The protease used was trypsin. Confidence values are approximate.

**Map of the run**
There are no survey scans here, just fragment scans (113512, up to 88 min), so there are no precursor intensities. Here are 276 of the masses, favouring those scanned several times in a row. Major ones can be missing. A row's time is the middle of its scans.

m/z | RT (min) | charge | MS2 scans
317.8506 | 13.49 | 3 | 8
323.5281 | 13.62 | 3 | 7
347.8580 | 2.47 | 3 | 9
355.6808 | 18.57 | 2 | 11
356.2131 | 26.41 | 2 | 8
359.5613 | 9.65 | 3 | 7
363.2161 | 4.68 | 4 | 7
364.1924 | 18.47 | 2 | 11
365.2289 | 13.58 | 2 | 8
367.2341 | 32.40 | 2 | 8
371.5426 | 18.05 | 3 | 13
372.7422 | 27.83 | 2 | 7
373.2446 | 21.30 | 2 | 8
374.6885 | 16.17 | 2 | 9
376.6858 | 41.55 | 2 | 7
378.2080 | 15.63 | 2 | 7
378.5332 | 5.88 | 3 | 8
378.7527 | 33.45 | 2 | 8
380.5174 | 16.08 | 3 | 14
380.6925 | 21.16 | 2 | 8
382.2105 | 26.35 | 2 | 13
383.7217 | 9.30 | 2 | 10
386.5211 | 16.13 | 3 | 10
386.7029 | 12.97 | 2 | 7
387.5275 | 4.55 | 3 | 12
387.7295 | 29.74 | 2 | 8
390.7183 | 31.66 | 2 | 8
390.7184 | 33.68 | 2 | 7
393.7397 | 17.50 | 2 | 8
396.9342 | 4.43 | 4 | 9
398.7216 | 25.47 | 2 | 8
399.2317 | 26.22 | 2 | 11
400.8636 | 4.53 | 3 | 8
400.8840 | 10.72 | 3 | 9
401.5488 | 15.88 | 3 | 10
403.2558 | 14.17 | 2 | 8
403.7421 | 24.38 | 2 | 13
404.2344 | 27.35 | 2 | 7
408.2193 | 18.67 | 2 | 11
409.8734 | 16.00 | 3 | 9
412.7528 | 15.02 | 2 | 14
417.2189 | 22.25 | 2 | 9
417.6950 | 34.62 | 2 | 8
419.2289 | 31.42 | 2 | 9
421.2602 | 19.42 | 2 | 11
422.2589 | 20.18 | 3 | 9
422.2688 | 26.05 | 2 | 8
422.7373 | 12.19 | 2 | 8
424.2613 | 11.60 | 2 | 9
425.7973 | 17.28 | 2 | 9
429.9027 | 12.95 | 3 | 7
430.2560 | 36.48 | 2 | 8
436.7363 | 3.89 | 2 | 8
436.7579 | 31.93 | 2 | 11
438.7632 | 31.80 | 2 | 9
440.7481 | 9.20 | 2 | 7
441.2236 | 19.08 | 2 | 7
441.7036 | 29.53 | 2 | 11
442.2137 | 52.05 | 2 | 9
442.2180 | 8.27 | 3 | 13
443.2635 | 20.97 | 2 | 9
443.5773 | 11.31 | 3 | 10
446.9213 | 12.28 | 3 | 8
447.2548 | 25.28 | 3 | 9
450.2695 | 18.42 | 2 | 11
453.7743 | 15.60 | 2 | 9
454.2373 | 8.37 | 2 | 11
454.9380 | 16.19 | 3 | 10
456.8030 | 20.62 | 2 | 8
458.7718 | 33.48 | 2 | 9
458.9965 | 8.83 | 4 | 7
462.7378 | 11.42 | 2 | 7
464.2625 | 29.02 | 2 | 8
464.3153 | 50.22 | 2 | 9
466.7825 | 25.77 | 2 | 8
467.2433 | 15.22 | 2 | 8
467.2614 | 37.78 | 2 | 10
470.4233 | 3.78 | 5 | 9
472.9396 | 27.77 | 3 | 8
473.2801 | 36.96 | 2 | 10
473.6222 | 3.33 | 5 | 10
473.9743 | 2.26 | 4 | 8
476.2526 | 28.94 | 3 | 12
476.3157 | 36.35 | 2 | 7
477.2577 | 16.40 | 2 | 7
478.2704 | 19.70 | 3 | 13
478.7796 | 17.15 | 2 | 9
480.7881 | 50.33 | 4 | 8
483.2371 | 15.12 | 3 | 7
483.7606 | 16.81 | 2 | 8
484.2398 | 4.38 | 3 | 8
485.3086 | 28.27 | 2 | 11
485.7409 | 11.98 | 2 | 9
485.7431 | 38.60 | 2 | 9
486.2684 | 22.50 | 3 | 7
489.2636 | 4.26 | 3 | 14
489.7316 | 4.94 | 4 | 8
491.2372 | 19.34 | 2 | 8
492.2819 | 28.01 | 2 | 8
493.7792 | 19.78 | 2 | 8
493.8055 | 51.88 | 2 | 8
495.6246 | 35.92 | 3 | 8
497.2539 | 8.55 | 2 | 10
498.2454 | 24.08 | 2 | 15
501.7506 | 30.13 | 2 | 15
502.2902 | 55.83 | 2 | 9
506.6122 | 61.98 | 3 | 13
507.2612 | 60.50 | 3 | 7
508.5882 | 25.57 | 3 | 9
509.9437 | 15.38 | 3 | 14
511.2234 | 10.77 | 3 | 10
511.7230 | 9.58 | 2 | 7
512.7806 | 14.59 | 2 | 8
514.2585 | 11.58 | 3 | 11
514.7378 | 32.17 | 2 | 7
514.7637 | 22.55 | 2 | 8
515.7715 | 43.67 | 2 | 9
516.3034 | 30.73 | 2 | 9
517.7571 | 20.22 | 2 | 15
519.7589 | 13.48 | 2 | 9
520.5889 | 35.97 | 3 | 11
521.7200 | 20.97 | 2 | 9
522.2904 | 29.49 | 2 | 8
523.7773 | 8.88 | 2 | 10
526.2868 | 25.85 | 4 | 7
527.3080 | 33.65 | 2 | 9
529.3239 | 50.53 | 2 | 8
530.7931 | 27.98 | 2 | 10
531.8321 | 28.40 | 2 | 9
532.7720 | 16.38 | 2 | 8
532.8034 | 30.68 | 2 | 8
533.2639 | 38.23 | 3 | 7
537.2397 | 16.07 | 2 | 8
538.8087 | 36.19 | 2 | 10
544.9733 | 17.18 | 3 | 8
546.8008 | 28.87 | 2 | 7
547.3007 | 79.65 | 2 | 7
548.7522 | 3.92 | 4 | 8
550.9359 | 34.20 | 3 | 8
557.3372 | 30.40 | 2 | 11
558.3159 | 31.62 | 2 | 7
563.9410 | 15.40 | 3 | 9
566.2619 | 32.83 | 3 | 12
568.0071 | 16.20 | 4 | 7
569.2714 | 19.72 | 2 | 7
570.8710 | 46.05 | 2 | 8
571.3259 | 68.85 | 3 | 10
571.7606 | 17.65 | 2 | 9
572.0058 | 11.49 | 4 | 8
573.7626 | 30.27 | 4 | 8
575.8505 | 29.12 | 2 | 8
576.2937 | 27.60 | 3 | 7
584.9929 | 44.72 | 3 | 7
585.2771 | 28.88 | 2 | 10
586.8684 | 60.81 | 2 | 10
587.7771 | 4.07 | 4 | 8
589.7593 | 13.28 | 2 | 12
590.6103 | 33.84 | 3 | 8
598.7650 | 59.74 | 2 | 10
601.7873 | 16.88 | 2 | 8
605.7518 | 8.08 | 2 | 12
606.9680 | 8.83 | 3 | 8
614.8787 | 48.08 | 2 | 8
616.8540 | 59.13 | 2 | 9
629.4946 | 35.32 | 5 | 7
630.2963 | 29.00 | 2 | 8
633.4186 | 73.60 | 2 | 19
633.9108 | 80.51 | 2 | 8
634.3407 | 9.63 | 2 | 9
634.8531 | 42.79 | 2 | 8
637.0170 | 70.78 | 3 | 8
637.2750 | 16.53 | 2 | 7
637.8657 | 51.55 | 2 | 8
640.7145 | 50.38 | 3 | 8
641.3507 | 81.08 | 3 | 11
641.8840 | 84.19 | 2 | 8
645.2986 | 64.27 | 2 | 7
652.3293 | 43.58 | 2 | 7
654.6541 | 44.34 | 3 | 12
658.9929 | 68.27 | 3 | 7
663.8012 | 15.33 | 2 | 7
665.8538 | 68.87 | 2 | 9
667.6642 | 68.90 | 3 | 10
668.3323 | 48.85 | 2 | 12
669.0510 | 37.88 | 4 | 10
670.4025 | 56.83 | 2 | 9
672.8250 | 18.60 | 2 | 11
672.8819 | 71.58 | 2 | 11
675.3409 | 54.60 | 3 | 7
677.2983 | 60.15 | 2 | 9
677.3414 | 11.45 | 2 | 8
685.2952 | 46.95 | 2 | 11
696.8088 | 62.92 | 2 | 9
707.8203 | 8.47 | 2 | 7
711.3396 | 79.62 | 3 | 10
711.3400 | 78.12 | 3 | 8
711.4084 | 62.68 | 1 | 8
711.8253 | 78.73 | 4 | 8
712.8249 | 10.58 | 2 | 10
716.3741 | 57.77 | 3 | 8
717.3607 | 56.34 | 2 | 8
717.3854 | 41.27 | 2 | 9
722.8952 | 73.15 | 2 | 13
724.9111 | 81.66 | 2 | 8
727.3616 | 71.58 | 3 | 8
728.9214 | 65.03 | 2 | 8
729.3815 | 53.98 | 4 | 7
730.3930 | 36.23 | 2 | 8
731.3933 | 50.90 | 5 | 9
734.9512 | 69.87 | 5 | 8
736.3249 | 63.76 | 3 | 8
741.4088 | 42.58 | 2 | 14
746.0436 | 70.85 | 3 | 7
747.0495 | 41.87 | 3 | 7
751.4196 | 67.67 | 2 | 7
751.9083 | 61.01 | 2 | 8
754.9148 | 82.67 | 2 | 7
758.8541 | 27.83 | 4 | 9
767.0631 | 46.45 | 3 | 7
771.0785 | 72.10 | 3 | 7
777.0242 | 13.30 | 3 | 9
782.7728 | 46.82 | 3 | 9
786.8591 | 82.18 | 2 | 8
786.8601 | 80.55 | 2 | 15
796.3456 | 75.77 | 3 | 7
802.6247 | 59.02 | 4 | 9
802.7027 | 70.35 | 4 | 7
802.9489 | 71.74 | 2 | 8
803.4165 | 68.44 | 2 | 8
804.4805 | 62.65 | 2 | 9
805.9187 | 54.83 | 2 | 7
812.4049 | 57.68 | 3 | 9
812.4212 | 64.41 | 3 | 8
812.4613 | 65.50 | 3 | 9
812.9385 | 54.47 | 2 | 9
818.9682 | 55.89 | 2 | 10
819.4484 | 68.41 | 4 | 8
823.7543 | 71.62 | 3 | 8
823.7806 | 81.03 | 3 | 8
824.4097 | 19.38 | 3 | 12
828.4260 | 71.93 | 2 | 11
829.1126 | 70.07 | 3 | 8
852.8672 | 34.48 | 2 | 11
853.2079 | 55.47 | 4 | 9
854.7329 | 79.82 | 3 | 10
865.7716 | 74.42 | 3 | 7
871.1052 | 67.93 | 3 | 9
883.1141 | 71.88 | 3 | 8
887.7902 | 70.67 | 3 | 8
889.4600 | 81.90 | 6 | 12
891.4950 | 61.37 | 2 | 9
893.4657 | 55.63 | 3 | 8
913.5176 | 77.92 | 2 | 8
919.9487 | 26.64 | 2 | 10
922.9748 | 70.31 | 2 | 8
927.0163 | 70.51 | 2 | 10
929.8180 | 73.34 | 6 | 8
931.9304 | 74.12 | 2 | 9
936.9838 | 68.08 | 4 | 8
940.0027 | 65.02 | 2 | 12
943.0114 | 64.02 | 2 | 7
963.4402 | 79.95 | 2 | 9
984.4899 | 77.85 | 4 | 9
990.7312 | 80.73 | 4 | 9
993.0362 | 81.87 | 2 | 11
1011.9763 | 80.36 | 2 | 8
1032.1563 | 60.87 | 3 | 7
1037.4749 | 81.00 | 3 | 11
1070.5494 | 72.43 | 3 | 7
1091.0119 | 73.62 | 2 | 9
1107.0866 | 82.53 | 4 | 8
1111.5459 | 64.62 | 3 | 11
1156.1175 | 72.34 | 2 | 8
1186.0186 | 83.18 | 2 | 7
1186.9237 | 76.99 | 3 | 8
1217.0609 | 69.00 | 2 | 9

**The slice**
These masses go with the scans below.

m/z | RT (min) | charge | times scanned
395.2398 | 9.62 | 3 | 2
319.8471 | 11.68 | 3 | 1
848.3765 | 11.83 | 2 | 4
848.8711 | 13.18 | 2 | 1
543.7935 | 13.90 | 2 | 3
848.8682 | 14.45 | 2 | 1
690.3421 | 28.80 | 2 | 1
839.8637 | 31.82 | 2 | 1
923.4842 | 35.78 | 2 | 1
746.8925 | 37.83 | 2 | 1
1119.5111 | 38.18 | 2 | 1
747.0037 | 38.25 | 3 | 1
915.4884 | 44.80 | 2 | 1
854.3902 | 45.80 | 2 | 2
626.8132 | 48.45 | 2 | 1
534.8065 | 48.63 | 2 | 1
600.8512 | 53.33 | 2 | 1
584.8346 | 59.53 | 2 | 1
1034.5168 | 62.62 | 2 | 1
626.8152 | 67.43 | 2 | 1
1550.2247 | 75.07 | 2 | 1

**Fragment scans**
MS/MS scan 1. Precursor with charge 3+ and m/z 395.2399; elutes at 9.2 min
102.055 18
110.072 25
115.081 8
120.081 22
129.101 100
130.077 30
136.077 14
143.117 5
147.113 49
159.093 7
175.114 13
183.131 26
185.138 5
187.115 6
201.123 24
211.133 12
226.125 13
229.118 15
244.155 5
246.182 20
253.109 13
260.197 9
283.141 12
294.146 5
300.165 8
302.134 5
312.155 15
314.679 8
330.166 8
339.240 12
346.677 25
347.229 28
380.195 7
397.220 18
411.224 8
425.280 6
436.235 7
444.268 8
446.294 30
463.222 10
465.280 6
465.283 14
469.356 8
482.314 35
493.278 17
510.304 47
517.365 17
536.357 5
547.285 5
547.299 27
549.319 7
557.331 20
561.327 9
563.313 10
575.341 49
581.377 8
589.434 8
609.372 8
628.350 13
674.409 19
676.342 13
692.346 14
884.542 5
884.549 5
Putative IDs:
* GNKPIVEVTVK, 0.99
Identified fragments: 147.113 -> y1, 246.182 -> y2, 347.229 -> y3, 446.294 -> y4, 575.341 -> y5, 674.409 -> y6, 884.542 -> y8, 300.165 -> b3, 397.220 -> b4, 510.304 -> b5, 609.372 -> b6, 129.101 -> y1-18, 115.081 -> y2-17(2+), 557.331 -> y5-18, 283.141 -> b3-17, 380.195 -> b4-17, 493.278 -> b5-17, 581.377 -> a6, 312.155 -> internal EVT-18, 330.166 -> internal EVT, 339.240 -> internal KPI, 102.055 -> imm(E)

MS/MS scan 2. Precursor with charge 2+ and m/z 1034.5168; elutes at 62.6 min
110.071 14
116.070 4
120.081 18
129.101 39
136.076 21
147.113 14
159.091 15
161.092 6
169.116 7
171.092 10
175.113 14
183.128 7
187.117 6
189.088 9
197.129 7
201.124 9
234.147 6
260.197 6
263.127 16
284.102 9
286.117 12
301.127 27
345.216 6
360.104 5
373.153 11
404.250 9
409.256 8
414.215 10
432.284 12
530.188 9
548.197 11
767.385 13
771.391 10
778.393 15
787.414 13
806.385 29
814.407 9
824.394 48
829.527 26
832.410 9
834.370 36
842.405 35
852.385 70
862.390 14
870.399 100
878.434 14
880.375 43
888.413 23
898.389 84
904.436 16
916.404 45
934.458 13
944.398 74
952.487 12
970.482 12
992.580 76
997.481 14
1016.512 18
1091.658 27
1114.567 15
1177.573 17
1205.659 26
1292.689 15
Putative IDs:
* WNLYSLLNEYHETAVSK with an M+1 precursor, 0.80
Identified fragments: 147.113 -> y1, 234.147 -> y2, 404.250 -> y4, 771.391 -> y7, 934.458 -> y8, 301.127 -> b2, 414.215 -> b3, 129.101 -> y1-18, 284.102 -> b2-17, 110.071 -> imm(H), 136.076 -> imm(Y), 159.091 -> imm(W)

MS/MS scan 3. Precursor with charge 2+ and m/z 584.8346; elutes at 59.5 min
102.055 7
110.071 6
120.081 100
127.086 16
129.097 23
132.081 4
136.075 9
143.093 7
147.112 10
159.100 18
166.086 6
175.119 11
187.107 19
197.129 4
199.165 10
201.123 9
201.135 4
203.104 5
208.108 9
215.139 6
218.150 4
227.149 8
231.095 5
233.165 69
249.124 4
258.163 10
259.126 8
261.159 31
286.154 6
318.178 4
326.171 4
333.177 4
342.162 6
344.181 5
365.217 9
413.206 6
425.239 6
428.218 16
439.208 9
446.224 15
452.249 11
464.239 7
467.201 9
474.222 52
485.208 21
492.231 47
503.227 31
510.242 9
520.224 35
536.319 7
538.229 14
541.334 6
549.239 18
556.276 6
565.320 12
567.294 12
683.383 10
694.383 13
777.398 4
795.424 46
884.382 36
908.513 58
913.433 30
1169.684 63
Putative IDs:
* FLLTELSFAK, 0.99
Identified fragments: 147.112 -> y1, 218.150 -> y2, 365.217 -> y3, 452.249 -> y4, 694.383 -> y6, 795.424 -> y7, 908.513 -> y8, 261.159 -> b2, 201.123 -> y2-17, 233.165 -> a2, 326.171 -> internal LTE-18, 344.181 -> internal LTE, 102.055 -> imm(E), 120.081 -> imm(F)

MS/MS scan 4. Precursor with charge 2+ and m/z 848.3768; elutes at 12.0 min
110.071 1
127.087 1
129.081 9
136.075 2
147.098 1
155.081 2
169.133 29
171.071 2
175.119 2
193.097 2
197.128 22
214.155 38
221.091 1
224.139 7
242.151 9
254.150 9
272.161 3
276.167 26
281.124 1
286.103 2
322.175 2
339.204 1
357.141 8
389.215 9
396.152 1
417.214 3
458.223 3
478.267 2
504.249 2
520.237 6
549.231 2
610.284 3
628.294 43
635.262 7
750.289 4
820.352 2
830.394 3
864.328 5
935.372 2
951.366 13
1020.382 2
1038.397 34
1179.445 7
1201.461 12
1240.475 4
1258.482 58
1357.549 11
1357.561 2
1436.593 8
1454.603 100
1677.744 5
Putative IDs:
* QIPVGYSSNDDEDTR, 0.50
* QIPVGYSSNDDDETR, 0.50
The evidence is split between these peptides.
Identified fragments (first sequence): 175.119 -> y1, 276.167 -> y2, 520.237 -> y4, 635.262 -> y5, 750.289 -> y6, 864.328 -> y7, 951.366 -> y8, 1038.397 -> y9, 1201.461 -> y10, 1258.482 -> y11, 1357.549 -> y12, 1454.603 -> y13, 242.151 -> b2, 339.204 -> b3, 1020.382 -> y9-18, 1240.475 -> y11-18, 1436.593 -> y13-18, 224.139 -> b2-18, 322.175 -> b3-17, 478.267 -> b5-17, 214.155 -> a2, 169.133 -> internal PV-28, 193.097 -> internal GY-28, 197.128 -> internal PV, 221.091 -> internal GY, 254.150 -> internal PVG, 417.214 -> internal PVGY, 504.249 -> internal PVGYS, 136.075 -> imm(Y)

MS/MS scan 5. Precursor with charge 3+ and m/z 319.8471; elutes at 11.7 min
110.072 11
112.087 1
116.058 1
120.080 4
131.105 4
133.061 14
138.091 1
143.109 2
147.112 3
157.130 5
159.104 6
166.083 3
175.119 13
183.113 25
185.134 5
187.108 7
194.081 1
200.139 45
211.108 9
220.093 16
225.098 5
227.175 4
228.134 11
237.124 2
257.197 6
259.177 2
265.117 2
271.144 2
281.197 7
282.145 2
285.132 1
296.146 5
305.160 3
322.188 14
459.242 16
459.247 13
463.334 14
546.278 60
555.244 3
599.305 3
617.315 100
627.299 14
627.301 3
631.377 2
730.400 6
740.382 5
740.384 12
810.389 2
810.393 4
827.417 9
Putative IDs:
* LNIASHFR, 0.99
Identified fragments: 175.119 -> y1, 322.188 -> y2, 459.247 -> y3, 546.278 -> y4, 617.315 -> y5, 730.400 -> y6, 228.134 -> b2, 305.160 -> y2-17, 599.305 -> y5-18, 827.417 -> y7-17, 211.108 -> b2-17, 200.139 -> a2, 225.098 -> internal SH, 285.132 -> internal HF, 110.072 -> imm(H), 112.087 -> imm(R-17), 120.080 -> imm(F)

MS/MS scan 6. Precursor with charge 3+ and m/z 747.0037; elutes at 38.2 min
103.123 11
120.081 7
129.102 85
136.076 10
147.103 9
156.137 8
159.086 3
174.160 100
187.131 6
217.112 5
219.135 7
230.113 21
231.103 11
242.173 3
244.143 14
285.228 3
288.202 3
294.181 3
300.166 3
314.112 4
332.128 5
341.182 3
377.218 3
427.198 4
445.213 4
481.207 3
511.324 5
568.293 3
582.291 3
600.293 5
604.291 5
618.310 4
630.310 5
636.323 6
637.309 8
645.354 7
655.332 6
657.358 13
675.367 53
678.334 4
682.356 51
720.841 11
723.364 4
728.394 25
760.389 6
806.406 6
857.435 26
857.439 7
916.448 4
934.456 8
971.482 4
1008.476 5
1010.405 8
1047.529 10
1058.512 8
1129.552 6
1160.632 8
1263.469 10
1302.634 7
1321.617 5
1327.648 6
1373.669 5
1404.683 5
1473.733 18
Putative IDs:
* LTADDYSDEVASNPDIDELR with an M+1 precursor, 0.90
Identified fragments: 288.202 -> y2, 645.354 -> y5, 760.389 -> y6, 857.435 -> y7, 971.482 -> y8, 1058.512 -> y9, 1129.552 -> y10, 1010.405 -> b9, 136.076 -> imm(Y)

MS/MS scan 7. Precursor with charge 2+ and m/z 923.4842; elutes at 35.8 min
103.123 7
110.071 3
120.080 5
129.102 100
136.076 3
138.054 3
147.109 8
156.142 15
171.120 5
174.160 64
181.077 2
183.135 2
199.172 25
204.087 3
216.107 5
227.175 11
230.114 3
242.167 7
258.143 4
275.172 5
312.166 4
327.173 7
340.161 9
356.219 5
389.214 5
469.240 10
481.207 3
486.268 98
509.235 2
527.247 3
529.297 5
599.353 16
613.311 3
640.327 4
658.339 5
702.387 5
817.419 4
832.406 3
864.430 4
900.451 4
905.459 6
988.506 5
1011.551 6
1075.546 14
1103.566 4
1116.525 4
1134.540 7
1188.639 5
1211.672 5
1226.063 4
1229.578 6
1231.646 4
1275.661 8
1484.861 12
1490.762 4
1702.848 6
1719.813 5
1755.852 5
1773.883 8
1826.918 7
Putative IDs:
* LIESQSLSM(ox)EIIPNQK, 0.99
Identified fragments: 275.172 -> y2, 389.214 -> y3, 486.268 -> y4, 599.353 -> y5, 988.506 -> y8, 1075.546 -> y9, 1188.639 -> y10, 1275.661 -> y11, 1490.762 -> y13, 227.175 -> b2, 356.219 -> b3, 658.339 -> b6, 1134.540 -> b10, 129.102 -> y1-18, 258.143 -> y2-17, 469.240 -> y4-17, 1011.551 -> y9-64, 1211.672 -> y11-64, 640.327 -> b6-18, 1116.525 -> b10-18, 340.161 -> internal PNQ

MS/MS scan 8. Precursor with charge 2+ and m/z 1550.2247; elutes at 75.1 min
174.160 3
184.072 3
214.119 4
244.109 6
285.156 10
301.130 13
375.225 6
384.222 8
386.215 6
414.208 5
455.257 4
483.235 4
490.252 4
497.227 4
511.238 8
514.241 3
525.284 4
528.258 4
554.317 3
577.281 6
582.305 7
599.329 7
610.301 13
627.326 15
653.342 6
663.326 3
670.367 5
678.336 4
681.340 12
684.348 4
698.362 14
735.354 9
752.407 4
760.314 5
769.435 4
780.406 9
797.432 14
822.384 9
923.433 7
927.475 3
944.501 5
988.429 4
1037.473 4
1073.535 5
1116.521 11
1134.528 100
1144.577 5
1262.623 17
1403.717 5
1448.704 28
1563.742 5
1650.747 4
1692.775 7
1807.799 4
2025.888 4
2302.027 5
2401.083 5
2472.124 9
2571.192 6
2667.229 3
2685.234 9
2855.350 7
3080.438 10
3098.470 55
Putative IDs:
* GWGINVAVFEAFDEDWKPNTSGTSDVEK with an M+1 precursor, 0.99
Identified fragments: 375.225 -> y3, 490.252 -> y4, 577.281 -> y5, 678.336 -> y6, 735.354 -> y7, 822.384 -> y8, 923.433 -> y9, 1037.473 -> y10, 1134.528 -> y11, 1262.623 -> y12, 1448.704 -> y13, 1563.742 -> y14, 1692.775 -> y15, 1807.799 -> y16, 2302.027 -> y20, 2401.083 -> y21, 2472.124 -> y22, 2571.192 -> y23, 2685.234 -> y24, 2855.350 -> y26, 244.109 -> b2, 301.130 -> b3, 528.258 -> b5, 627.326 -> b6, 698.362 -> b7, 797.432 -> b8, 944.501 -> b9, 1073.535 -> b10, 1144.577 -> b11, 1650.747 -> b15, 1116.521 -> y11-18, 2667.229 -> y24-18, 610.301 -> b6-17, 681.340 -> b7-17, 780.406 -> b8-17, 927.475 -> b9-17, 599.329 -> a6, 670.367 -> a7, 769.435 -> a8, 214.119 -> internal NV, 285.156 -> internal GIN, 384.222 -> internal GINV

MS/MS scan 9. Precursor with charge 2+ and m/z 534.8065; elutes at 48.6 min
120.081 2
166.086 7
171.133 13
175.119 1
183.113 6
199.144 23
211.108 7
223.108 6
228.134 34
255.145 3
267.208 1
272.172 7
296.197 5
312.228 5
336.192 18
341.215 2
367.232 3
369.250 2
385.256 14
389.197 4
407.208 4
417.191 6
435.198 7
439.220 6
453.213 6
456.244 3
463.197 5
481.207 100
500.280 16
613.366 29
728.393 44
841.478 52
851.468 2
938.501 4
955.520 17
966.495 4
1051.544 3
Putative IDs:
* LNLDLDLPR, 0.90
* LNIDLDLPR, 0.10
I/L variants: identical fragment masses.
Identified fragments (first sequence): 175.119 -> y1, 272.172 -> y2, 385.256 -> y3, 500.280 -> y4, 613.366 -> y5, 728.393 -> y6, 841.478 -> y7, 955.520 -> y8, 228.134 -> b2, 341.215 -> b3, 456.244 -> b4, 255.145 -> y2-17, 938.501 -> y8-17, 211.108 -> b2-17, 439.220 -> b4-17

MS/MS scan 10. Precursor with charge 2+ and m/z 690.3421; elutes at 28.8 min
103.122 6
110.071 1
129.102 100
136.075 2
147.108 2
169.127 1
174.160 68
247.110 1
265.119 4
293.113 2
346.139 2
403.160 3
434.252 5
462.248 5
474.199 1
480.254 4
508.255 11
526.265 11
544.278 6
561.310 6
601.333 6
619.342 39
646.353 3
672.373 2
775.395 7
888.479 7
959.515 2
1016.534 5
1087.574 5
Putative IDs:
* EYAGAIETLDAAR, 0.90
Identified fragments: 646.353 -> y6, 775.395 -> y7, 888.479 -> y8, 959.515 -> y9, 1016.534 -> y10, 1087.574 -> y11, 293.113 -> b2, 346.139 -> b3-18, 403.160 -> b4-18, 474.199 -> b5-18, 265.119 -> a2, 136.075 -> imm(Y)

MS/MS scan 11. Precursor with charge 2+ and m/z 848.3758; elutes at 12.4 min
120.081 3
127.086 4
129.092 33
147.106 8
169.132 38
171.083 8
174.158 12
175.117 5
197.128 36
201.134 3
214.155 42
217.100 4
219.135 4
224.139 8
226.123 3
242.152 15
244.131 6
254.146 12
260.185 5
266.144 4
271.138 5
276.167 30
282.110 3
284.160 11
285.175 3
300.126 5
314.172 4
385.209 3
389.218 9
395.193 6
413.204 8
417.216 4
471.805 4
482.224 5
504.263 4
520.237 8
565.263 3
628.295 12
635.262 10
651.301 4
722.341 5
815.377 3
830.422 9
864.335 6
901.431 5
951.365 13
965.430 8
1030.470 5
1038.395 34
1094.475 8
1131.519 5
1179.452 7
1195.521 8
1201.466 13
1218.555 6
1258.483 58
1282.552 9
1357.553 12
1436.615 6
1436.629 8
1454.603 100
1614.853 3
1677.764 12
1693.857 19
Putative IDs:
* QIPVGYSSNDDDETR, 0.55
* QIPVGYSSNDDEDTR, 0.35
The evidence is split between these peptides.
Identified fragments (first sequence): 175.117 -> y1, 276.167 -> y2, 520.237 -> y4, 635.262 -> y5, 864.335 -> y7, 951.365 -> y8, 1038.395 -> y9, 1201.466 -> y10, 1258.483 -> y11, 1357.553 -> y12, 1454.603 -> y13, 242.152 -> b2, 224.139 -> b2-18, 214.155 -> a2, 169.132 -> internal PV-28, 197.128 -> internal PV, 417.216 -> internal PVGY

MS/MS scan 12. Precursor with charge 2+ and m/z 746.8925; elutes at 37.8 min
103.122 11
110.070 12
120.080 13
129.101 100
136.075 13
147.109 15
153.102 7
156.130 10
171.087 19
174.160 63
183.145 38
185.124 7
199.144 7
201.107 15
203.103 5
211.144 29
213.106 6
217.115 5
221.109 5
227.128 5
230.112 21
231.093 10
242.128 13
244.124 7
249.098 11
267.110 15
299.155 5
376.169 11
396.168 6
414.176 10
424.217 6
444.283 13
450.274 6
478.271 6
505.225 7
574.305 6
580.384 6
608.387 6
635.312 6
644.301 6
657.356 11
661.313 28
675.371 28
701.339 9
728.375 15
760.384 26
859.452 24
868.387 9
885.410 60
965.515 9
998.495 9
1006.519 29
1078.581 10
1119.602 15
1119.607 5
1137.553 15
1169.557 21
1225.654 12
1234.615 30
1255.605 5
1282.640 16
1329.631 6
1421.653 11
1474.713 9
Putative IDs:
* PLLGNLPSNYNYK, 0.99
Identified fragments: 424.217 -> y3, 885.410 -> y7, 998.495 -> y8, 1169.557 -> y10, 1282.640 -> y11, 211.144 -> b2, 129.101 -> y1-18, 868.387 -> y7-17, 478.271 -> b5-17, 136.075 -> imm(Y)

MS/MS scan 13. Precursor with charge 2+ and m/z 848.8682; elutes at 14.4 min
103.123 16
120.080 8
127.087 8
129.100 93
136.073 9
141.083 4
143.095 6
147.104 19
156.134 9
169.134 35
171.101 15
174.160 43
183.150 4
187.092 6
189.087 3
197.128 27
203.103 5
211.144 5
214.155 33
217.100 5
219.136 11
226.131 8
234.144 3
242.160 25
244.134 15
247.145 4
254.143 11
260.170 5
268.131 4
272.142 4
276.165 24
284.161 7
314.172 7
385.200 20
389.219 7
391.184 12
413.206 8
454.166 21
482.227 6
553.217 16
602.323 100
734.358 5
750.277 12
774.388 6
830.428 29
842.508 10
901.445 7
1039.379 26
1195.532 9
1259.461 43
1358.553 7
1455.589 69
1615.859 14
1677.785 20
Putative IDs:
* QIPVGYSSN(deam)DDEDTR, 0.85
Identified fragments: 276.165 -> y2, 750.277 -> y6, 1039.379 -> y9, 1259.461 -> y11, 1358.553 -> y12, 1455.589 -> y13, 214.155 -> a2, 136.073 -> imm(Y)

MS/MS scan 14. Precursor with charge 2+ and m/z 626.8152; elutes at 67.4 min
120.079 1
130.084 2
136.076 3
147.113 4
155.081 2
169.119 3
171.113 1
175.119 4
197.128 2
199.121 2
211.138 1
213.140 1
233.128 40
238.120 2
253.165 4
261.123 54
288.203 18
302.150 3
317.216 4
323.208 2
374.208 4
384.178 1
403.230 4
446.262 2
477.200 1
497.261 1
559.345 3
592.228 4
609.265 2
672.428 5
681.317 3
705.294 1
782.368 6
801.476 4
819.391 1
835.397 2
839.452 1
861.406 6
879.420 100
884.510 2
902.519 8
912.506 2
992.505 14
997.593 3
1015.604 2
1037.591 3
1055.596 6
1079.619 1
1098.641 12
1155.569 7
Putative IDs:
* PYIPTYDDLR, 0.99
Identified fragments: 175.119 -> y1, 288.203 -> y2, 403.230 -> y3, 681.317 -> y5, 782.368 -> y6, 879.420 -> y7, 992.505 -> y8, 1155.569 -> y9, 261.123 -> b2, 374.208 -> b3, 861.406 -> y7-18, 233.128 -> a2, 477.200 -> internal PTYD, 592.228 -> internal PTYDD, 136.076 -> imm(Y)

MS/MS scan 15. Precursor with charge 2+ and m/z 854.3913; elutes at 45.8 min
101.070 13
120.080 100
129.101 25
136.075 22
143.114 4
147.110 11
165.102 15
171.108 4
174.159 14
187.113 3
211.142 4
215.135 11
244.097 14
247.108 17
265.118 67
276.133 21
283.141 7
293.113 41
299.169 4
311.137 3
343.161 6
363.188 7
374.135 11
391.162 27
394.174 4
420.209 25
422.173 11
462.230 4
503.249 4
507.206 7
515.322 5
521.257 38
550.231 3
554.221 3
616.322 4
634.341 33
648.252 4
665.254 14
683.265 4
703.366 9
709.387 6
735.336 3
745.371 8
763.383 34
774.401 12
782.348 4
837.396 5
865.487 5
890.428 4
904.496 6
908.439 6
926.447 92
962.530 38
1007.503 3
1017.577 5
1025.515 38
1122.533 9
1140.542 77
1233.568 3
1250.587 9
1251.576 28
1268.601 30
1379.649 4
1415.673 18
Putative IDs:
* EYFQDVYELTGSEK, 0.99
Identified fragments: 363.188 -> y3, 420.209 -> y4, 521.257 -> y5, 634.341 -> y6, 763.383 -> y7, 926.447 -> y8, 1025.515 -> y9, 1140.542 -> y10, 1268.601 -> y11, 1415.673 -> y12, 293.113 -> b2, 683.265 -> b5, 129.101 -> y1-18, 503.249 -> y5-18, 745.371 -> y7-18, 908.439 -> y8-18, 1007.503 -> y9-18, 1122.533 -> y10-18, 1250.587 -> y11-18, 1251.576 -> y11-17, 422.173 -> b3-18, 550.231 -> b4-18, 665.254 -> b5-18, 265.118 -> a2, 276.133 -> internal FQ, 311.137 -> internal YF, 343.161 -> internal QDV, 391.162 -> internal FQD, 507.206 -> internal DVYE, 554.221 -> internal YFQD, 101.070 -> imm(Q), 120.080 -> imm(F), 136.075 -> imm(Y)

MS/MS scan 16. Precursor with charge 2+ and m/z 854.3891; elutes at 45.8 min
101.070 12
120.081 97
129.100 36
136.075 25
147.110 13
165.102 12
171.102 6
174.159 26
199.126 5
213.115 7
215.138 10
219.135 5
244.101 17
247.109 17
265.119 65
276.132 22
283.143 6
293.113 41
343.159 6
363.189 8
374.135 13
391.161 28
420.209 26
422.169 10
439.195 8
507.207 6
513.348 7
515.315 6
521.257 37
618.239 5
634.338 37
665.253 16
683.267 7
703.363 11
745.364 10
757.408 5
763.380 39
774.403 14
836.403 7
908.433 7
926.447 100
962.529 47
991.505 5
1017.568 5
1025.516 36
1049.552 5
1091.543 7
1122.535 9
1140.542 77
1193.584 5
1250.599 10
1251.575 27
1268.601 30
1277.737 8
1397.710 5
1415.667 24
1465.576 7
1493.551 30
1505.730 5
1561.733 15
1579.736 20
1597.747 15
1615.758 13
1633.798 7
Same precursor as scan 15 and at about the same time. Recurring here: that scan's y5, y6, y7, y8, y9, y10, y11 and y12.
Putative IDs:
* EYFQDVYELTGSEK, 0.99
Identified fragments: 363.189 -> y3, 420.209 -> y4, 521.257 -> y5, 634.338 -> y6, 763.380 -> y7, 926.447 -> y8, 1025.516 -> y9, 1140.542 -> y10, 1268.601 -> y11, 1415.667 -> y12, 293.113 -> b2, 683.267 -> b5, 908.433 -> y8-18, 1122.535 -> y10-18, 1250.599 -> y11-18, 1251.575 -> y11-17, 422.169 -> b3-18, 665.253 -> b5-18, 265.119 -> a2, 215.138 -> internal LT, 276.132 -> internal FQ, 343.159 -> internal QDV, 391.161 -> internal FQD, 439.195 -> internal YFQ, 507.207 -> internal DVYE, 101.070 -> imm(Q), 120.081 -> imm(F), 136.075 -> imm(Y)

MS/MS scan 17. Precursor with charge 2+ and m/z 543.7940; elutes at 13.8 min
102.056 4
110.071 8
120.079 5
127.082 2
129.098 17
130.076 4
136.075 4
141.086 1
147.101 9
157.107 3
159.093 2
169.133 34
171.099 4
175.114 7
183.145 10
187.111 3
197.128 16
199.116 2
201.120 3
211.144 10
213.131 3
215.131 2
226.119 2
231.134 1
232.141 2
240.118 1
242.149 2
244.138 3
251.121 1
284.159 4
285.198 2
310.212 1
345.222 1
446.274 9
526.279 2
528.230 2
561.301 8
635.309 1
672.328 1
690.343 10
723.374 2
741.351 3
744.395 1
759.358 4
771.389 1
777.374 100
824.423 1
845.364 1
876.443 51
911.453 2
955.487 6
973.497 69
Putative IDs:
* IPVSEDTLGR, 0.99
Identified fragments: 232.141 -> y2, 345.222 -> y3, 446.274 -> y4, 561.301 -> y5, 690.343 -> y6, 777.374 -> y7, 876.443 -> y8, 973.497 -> y9, 211.144 -> b2, 310.212 -> b3, 157.107 -> y1-18, 672.328 -> y6-18, 759.358 -> y7-18, 955.487 -> y9-18, 169.133 -> internal PV-28, 197.128 -> internal PV, 284.159 -> internal PVS, 528.230 -> internal PVSED, 102.056 -> imm(E)

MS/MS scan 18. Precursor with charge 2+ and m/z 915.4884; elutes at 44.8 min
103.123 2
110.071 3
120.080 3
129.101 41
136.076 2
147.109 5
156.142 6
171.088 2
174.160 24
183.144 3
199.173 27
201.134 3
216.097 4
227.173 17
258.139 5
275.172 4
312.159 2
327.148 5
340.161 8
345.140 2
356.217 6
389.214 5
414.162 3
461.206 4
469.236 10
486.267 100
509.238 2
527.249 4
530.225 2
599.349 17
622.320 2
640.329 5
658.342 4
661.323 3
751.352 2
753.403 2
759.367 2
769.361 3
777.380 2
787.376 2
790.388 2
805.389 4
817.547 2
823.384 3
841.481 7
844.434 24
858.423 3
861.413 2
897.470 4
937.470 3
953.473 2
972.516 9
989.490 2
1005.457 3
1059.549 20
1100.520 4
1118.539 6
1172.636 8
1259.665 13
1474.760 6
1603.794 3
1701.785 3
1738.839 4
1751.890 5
Against scan 7, this peptide measures about 15.99 Da lighter. Recurring here: that scan's b2, b3, b6, y2, y3, y4 and y5. Moved by the same mass: scan 7's b10 to 1118.539, y8 to 972.516, y9 to 1059.549, y10 to 1172.636, y11 to 1259.665.
Putative IDs:
* LIESQSLSMEIIPNQK, 0.99
Identified fragments: 275.172 -> y2, 389.214 -> y3, 486.267 -> y4, 599.349 -> y5, 841.481 -> y7, 972.516 -> y8, 1059.549 -> y9, 1172.636 -> y10, 1259.665 -> y11, 1474.760 -> y13, 1603.794 -> y14, 227.173 -> b2, 356.217 -> b3, 658.342 -> b6, 989.490 -> b9, 1118.539 -> b10, 129.101 -> y1-18, 469.236 -> y4-17, 640.329 -> b6-18, 753.403 -> b7-18, 1100.520 -> b10-18, 216.097 -> internal SQ, 340.161 -> internal PNQ, 345.140 -> internal ESQ, 461.206 -> internal LSME

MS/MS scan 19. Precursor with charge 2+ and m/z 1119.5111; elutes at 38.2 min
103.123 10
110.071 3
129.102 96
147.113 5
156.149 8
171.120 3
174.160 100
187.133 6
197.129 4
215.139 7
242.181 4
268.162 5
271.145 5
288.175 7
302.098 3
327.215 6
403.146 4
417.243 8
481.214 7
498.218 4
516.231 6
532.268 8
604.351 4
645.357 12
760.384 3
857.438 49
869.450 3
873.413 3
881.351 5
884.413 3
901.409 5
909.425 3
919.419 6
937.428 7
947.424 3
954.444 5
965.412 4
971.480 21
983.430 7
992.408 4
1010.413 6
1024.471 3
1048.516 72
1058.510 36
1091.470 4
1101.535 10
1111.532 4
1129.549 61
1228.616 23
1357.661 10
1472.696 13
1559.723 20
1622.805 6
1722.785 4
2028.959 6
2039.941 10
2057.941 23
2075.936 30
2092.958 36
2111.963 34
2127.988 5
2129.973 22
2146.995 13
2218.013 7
Putative IDs:
* LTADDYSDEVASNPDIDELR, 0.99
Identified fragments: 417.243 -> y3, 532.268 -> y4, 645.357 -> y5, 760.384 -> y6, 857.438 -> y7, 971.480 -> y8, 1058.510 -> y9, 1129.549 -> y10, 1228.616 -> y11, 1357.661 -> y12, 1472.696 -> y13, 1559.723 -> y14, 1722.785 -> y15, 215.139 -> b2, 516.231 -> b5, 881.351 -> b8, 954.444 -> y8-17, 1111.532 -> y10-18, 197.129 -> b2-18, 498.218 -> b5-18, 302.098 -> internal ADD, 403.146 -> internal TADD

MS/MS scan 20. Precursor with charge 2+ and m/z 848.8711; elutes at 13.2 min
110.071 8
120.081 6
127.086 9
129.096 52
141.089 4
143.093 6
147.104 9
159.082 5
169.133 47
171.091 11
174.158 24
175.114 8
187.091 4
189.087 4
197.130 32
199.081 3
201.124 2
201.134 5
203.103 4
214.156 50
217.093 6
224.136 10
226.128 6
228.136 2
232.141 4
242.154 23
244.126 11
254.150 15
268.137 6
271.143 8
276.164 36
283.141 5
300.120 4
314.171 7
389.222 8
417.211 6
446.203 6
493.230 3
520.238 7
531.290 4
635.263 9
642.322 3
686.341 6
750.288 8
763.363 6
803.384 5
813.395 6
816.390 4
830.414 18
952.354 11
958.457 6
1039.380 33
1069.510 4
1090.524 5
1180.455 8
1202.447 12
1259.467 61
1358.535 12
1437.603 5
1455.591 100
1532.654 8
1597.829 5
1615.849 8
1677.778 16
The same precursor as scan 13. Recurring here: scan 13's y2, y6, y9, y11, y12 and y13.
Putative IDs:
* QIPVGYSSN(deam)DDEDTR, 0.95
Identified fragments: 276.164 -> y2, 520.238 -> y4, 635.263 -> y5, 750.288 -> y6, 952.354 -> y8, 1039.380 -> y9, 1202.447 -> y10, 1259.467 -> y11, 1358.535 -> y12, 1455.591 -> y13, 242.154 -> b2, 224.136 -> b2-18, 214.156 -> a2, 169.133 -> internal PV-28, 197.130 -> internal PV, 254.150 -> internal PVG, 417.211 -> internal PVGY

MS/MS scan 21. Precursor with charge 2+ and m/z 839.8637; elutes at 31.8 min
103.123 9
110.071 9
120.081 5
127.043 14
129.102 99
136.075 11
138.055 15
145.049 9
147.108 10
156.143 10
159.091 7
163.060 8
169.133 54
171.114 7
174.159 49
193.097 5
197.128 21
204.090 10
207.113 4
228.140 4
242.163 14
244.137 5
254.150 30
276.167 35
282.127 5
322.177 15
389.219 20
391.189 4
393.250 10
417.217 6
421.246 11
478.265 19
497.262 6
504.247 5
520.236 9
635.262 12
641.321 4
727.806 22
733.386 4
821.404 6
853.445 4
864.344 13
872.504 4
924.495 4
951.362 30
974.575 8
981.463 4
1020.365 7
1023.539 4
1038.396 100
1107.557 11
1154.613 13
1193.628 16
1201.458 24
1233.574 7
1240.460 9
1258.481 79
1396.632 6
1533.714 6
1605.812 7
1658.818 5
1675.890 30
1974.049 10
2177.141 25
Relative to scan 20, the neutral mass is about 18.01 Da lighter. The peaks in common include scan 20's y2, y4 and y5.
Putative IDs:
* Q(-nh3)IPVGYSSNDDEDTR, 0.75
Identified fragments: 276.167 -> y2, 391.189 -> y3, 520.236 -> y4, 635.262 -> y5, 864.344 -> y7, 951.362 -> y8, 1038.396 -> y9, 1201.458 -> y10, 1258.481 -> y11, 727.806 -> y13(2+), 322.177 -> b3, 421.246 -> b4, 478.265 -> b5, 641.321 -> b6, 1240.460 -> y11-18, 207.113 -> b2-18, 197.128 -> a2, 393.250 -> a4, 254.150 -> internal PVG, 504.247 -> internal PVGYS, 136.075 -> imm(Y)

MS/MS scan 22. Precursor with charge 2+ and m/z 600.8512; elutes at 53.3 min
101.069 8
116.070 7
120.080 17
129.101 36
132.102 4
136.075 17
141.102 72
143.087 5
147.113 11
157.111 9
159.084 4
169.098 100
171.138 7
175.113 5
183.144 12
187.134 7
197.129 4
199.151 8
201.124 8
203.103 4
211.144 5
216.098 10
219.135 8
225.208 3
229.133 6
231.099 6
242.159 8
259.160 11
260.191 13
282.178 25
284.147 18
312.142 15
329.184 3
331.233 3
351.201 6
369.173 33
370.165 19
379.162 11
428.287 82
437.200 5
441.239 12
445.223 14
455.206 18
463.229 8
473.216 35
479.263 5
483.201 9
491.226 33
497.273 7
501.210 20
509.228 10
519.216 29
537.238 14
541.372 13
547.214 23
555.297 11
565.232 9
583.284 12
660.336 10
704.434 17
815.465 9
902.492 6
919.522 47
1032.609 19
Putative IDs:
* (+26)-AALSQYLPALK, 0.90
Identified fragments: 147.113 -> y1, 331.233 -> y3, 428.287 -> y4, 541.372 -> y5, 704.434 -> y6, 919.522 -> y8, 1032.609 -> y9, 169.098 -> b2, 282.178 -> b3, 497.273 -> b5, 660.336 -> b6, 129.101 -> y1-18, 815.465 -> y7-17, 902.492 -> y8-17, 351.201 -> b4-18, 479.263 -> b5-18, 141.102 -> a2, 201.124 -> internal LS, 211.144 -> internal LP, 216.098 -> internal SQ, 329.184 -> internal LSQ, 379.162 -> internal SQY, 136.075 -> imm(Y)

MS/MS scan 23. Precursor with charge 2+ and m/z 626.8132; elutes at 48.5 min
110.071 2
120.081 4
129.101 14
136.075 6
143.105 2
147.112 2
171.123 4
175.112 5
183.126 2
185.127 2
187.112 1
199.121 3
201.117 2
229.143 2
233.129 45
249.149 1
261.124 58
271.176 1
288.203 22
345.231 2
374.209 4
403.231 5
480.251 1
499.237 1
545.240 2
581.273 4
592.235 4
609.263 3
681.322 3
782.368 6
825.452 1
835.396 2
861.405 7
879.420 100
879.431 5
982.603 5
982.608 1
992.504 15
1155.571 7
Same precursor as scan 14, but 19 min earlier. The peaks in common include that scan's b3, y2, y3, y5, y6, y7, y8 and y9.
Putative IDs:
* PYIPTYDDLR, 0.99
Identified fragments: 288.203 -> y2, 403.231 -> y3, 681.322 -> y5, 782.368 -> y6, 879.420 -> y7, 992.504 -> y8, 1155.571 -> y9, 261.124 -> b2, 374.209 -> b3, 271.176 -> y2-17, 861.405 -> y7-18, 233.129 -> a2, 136.075 -> imm(Y)

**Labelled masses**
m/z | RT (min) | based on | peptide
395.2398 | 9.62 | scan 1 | GNKPIVEVTVK
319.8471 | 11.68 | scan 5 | LNIASHFR
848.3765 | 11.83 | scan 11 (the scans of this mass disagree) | QIPVGYSSNDDDETR (uncertain)
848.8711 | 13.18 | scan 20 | QIPVGYSSN(deam)DDEDTR
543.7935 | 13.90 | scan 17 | IPVSEDTLGR
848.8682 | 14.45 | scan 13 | QIPVGYSSN(deam)DDEDTR
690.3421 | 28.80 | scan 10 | EYAGAIETLDAAR
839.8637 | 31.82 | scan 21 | Q(-nh3)IPVGYSSNDDEDTR (uncertain)
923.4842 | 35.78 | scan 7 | LIESQSLSM(ox)EIIPNQK
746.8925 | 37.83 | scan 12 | PLLGNLPSNYNYK
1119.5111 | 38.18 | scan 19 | LTADDYSDEVASNPDIDELR
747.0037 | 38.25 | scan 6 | LTADDYSDEVASNPDIDELR with an M+1 precursor
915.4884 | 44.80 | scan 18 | LIESQSLSMEIIPNQK
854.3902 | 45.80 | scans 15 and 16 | EYFQDVYELTGSEK
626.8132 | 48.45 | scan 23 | PYIPTYDDLR
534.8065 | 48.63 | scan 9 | LNLDLDLPR
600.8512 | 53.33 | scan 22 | (+26)-AALSQYLPALK
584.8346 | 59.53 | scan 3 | FLLTELSFAK
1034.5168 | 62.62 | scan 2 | WNLYSLLNEYHETAVSK with an M+1 precursor (uncertain)
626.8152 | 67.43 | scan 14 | PYIPTYDDLR
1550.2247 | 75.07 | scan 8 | GWGINVAVFEAFDEDWKPNTSGTSDVEK with an M+1 precursor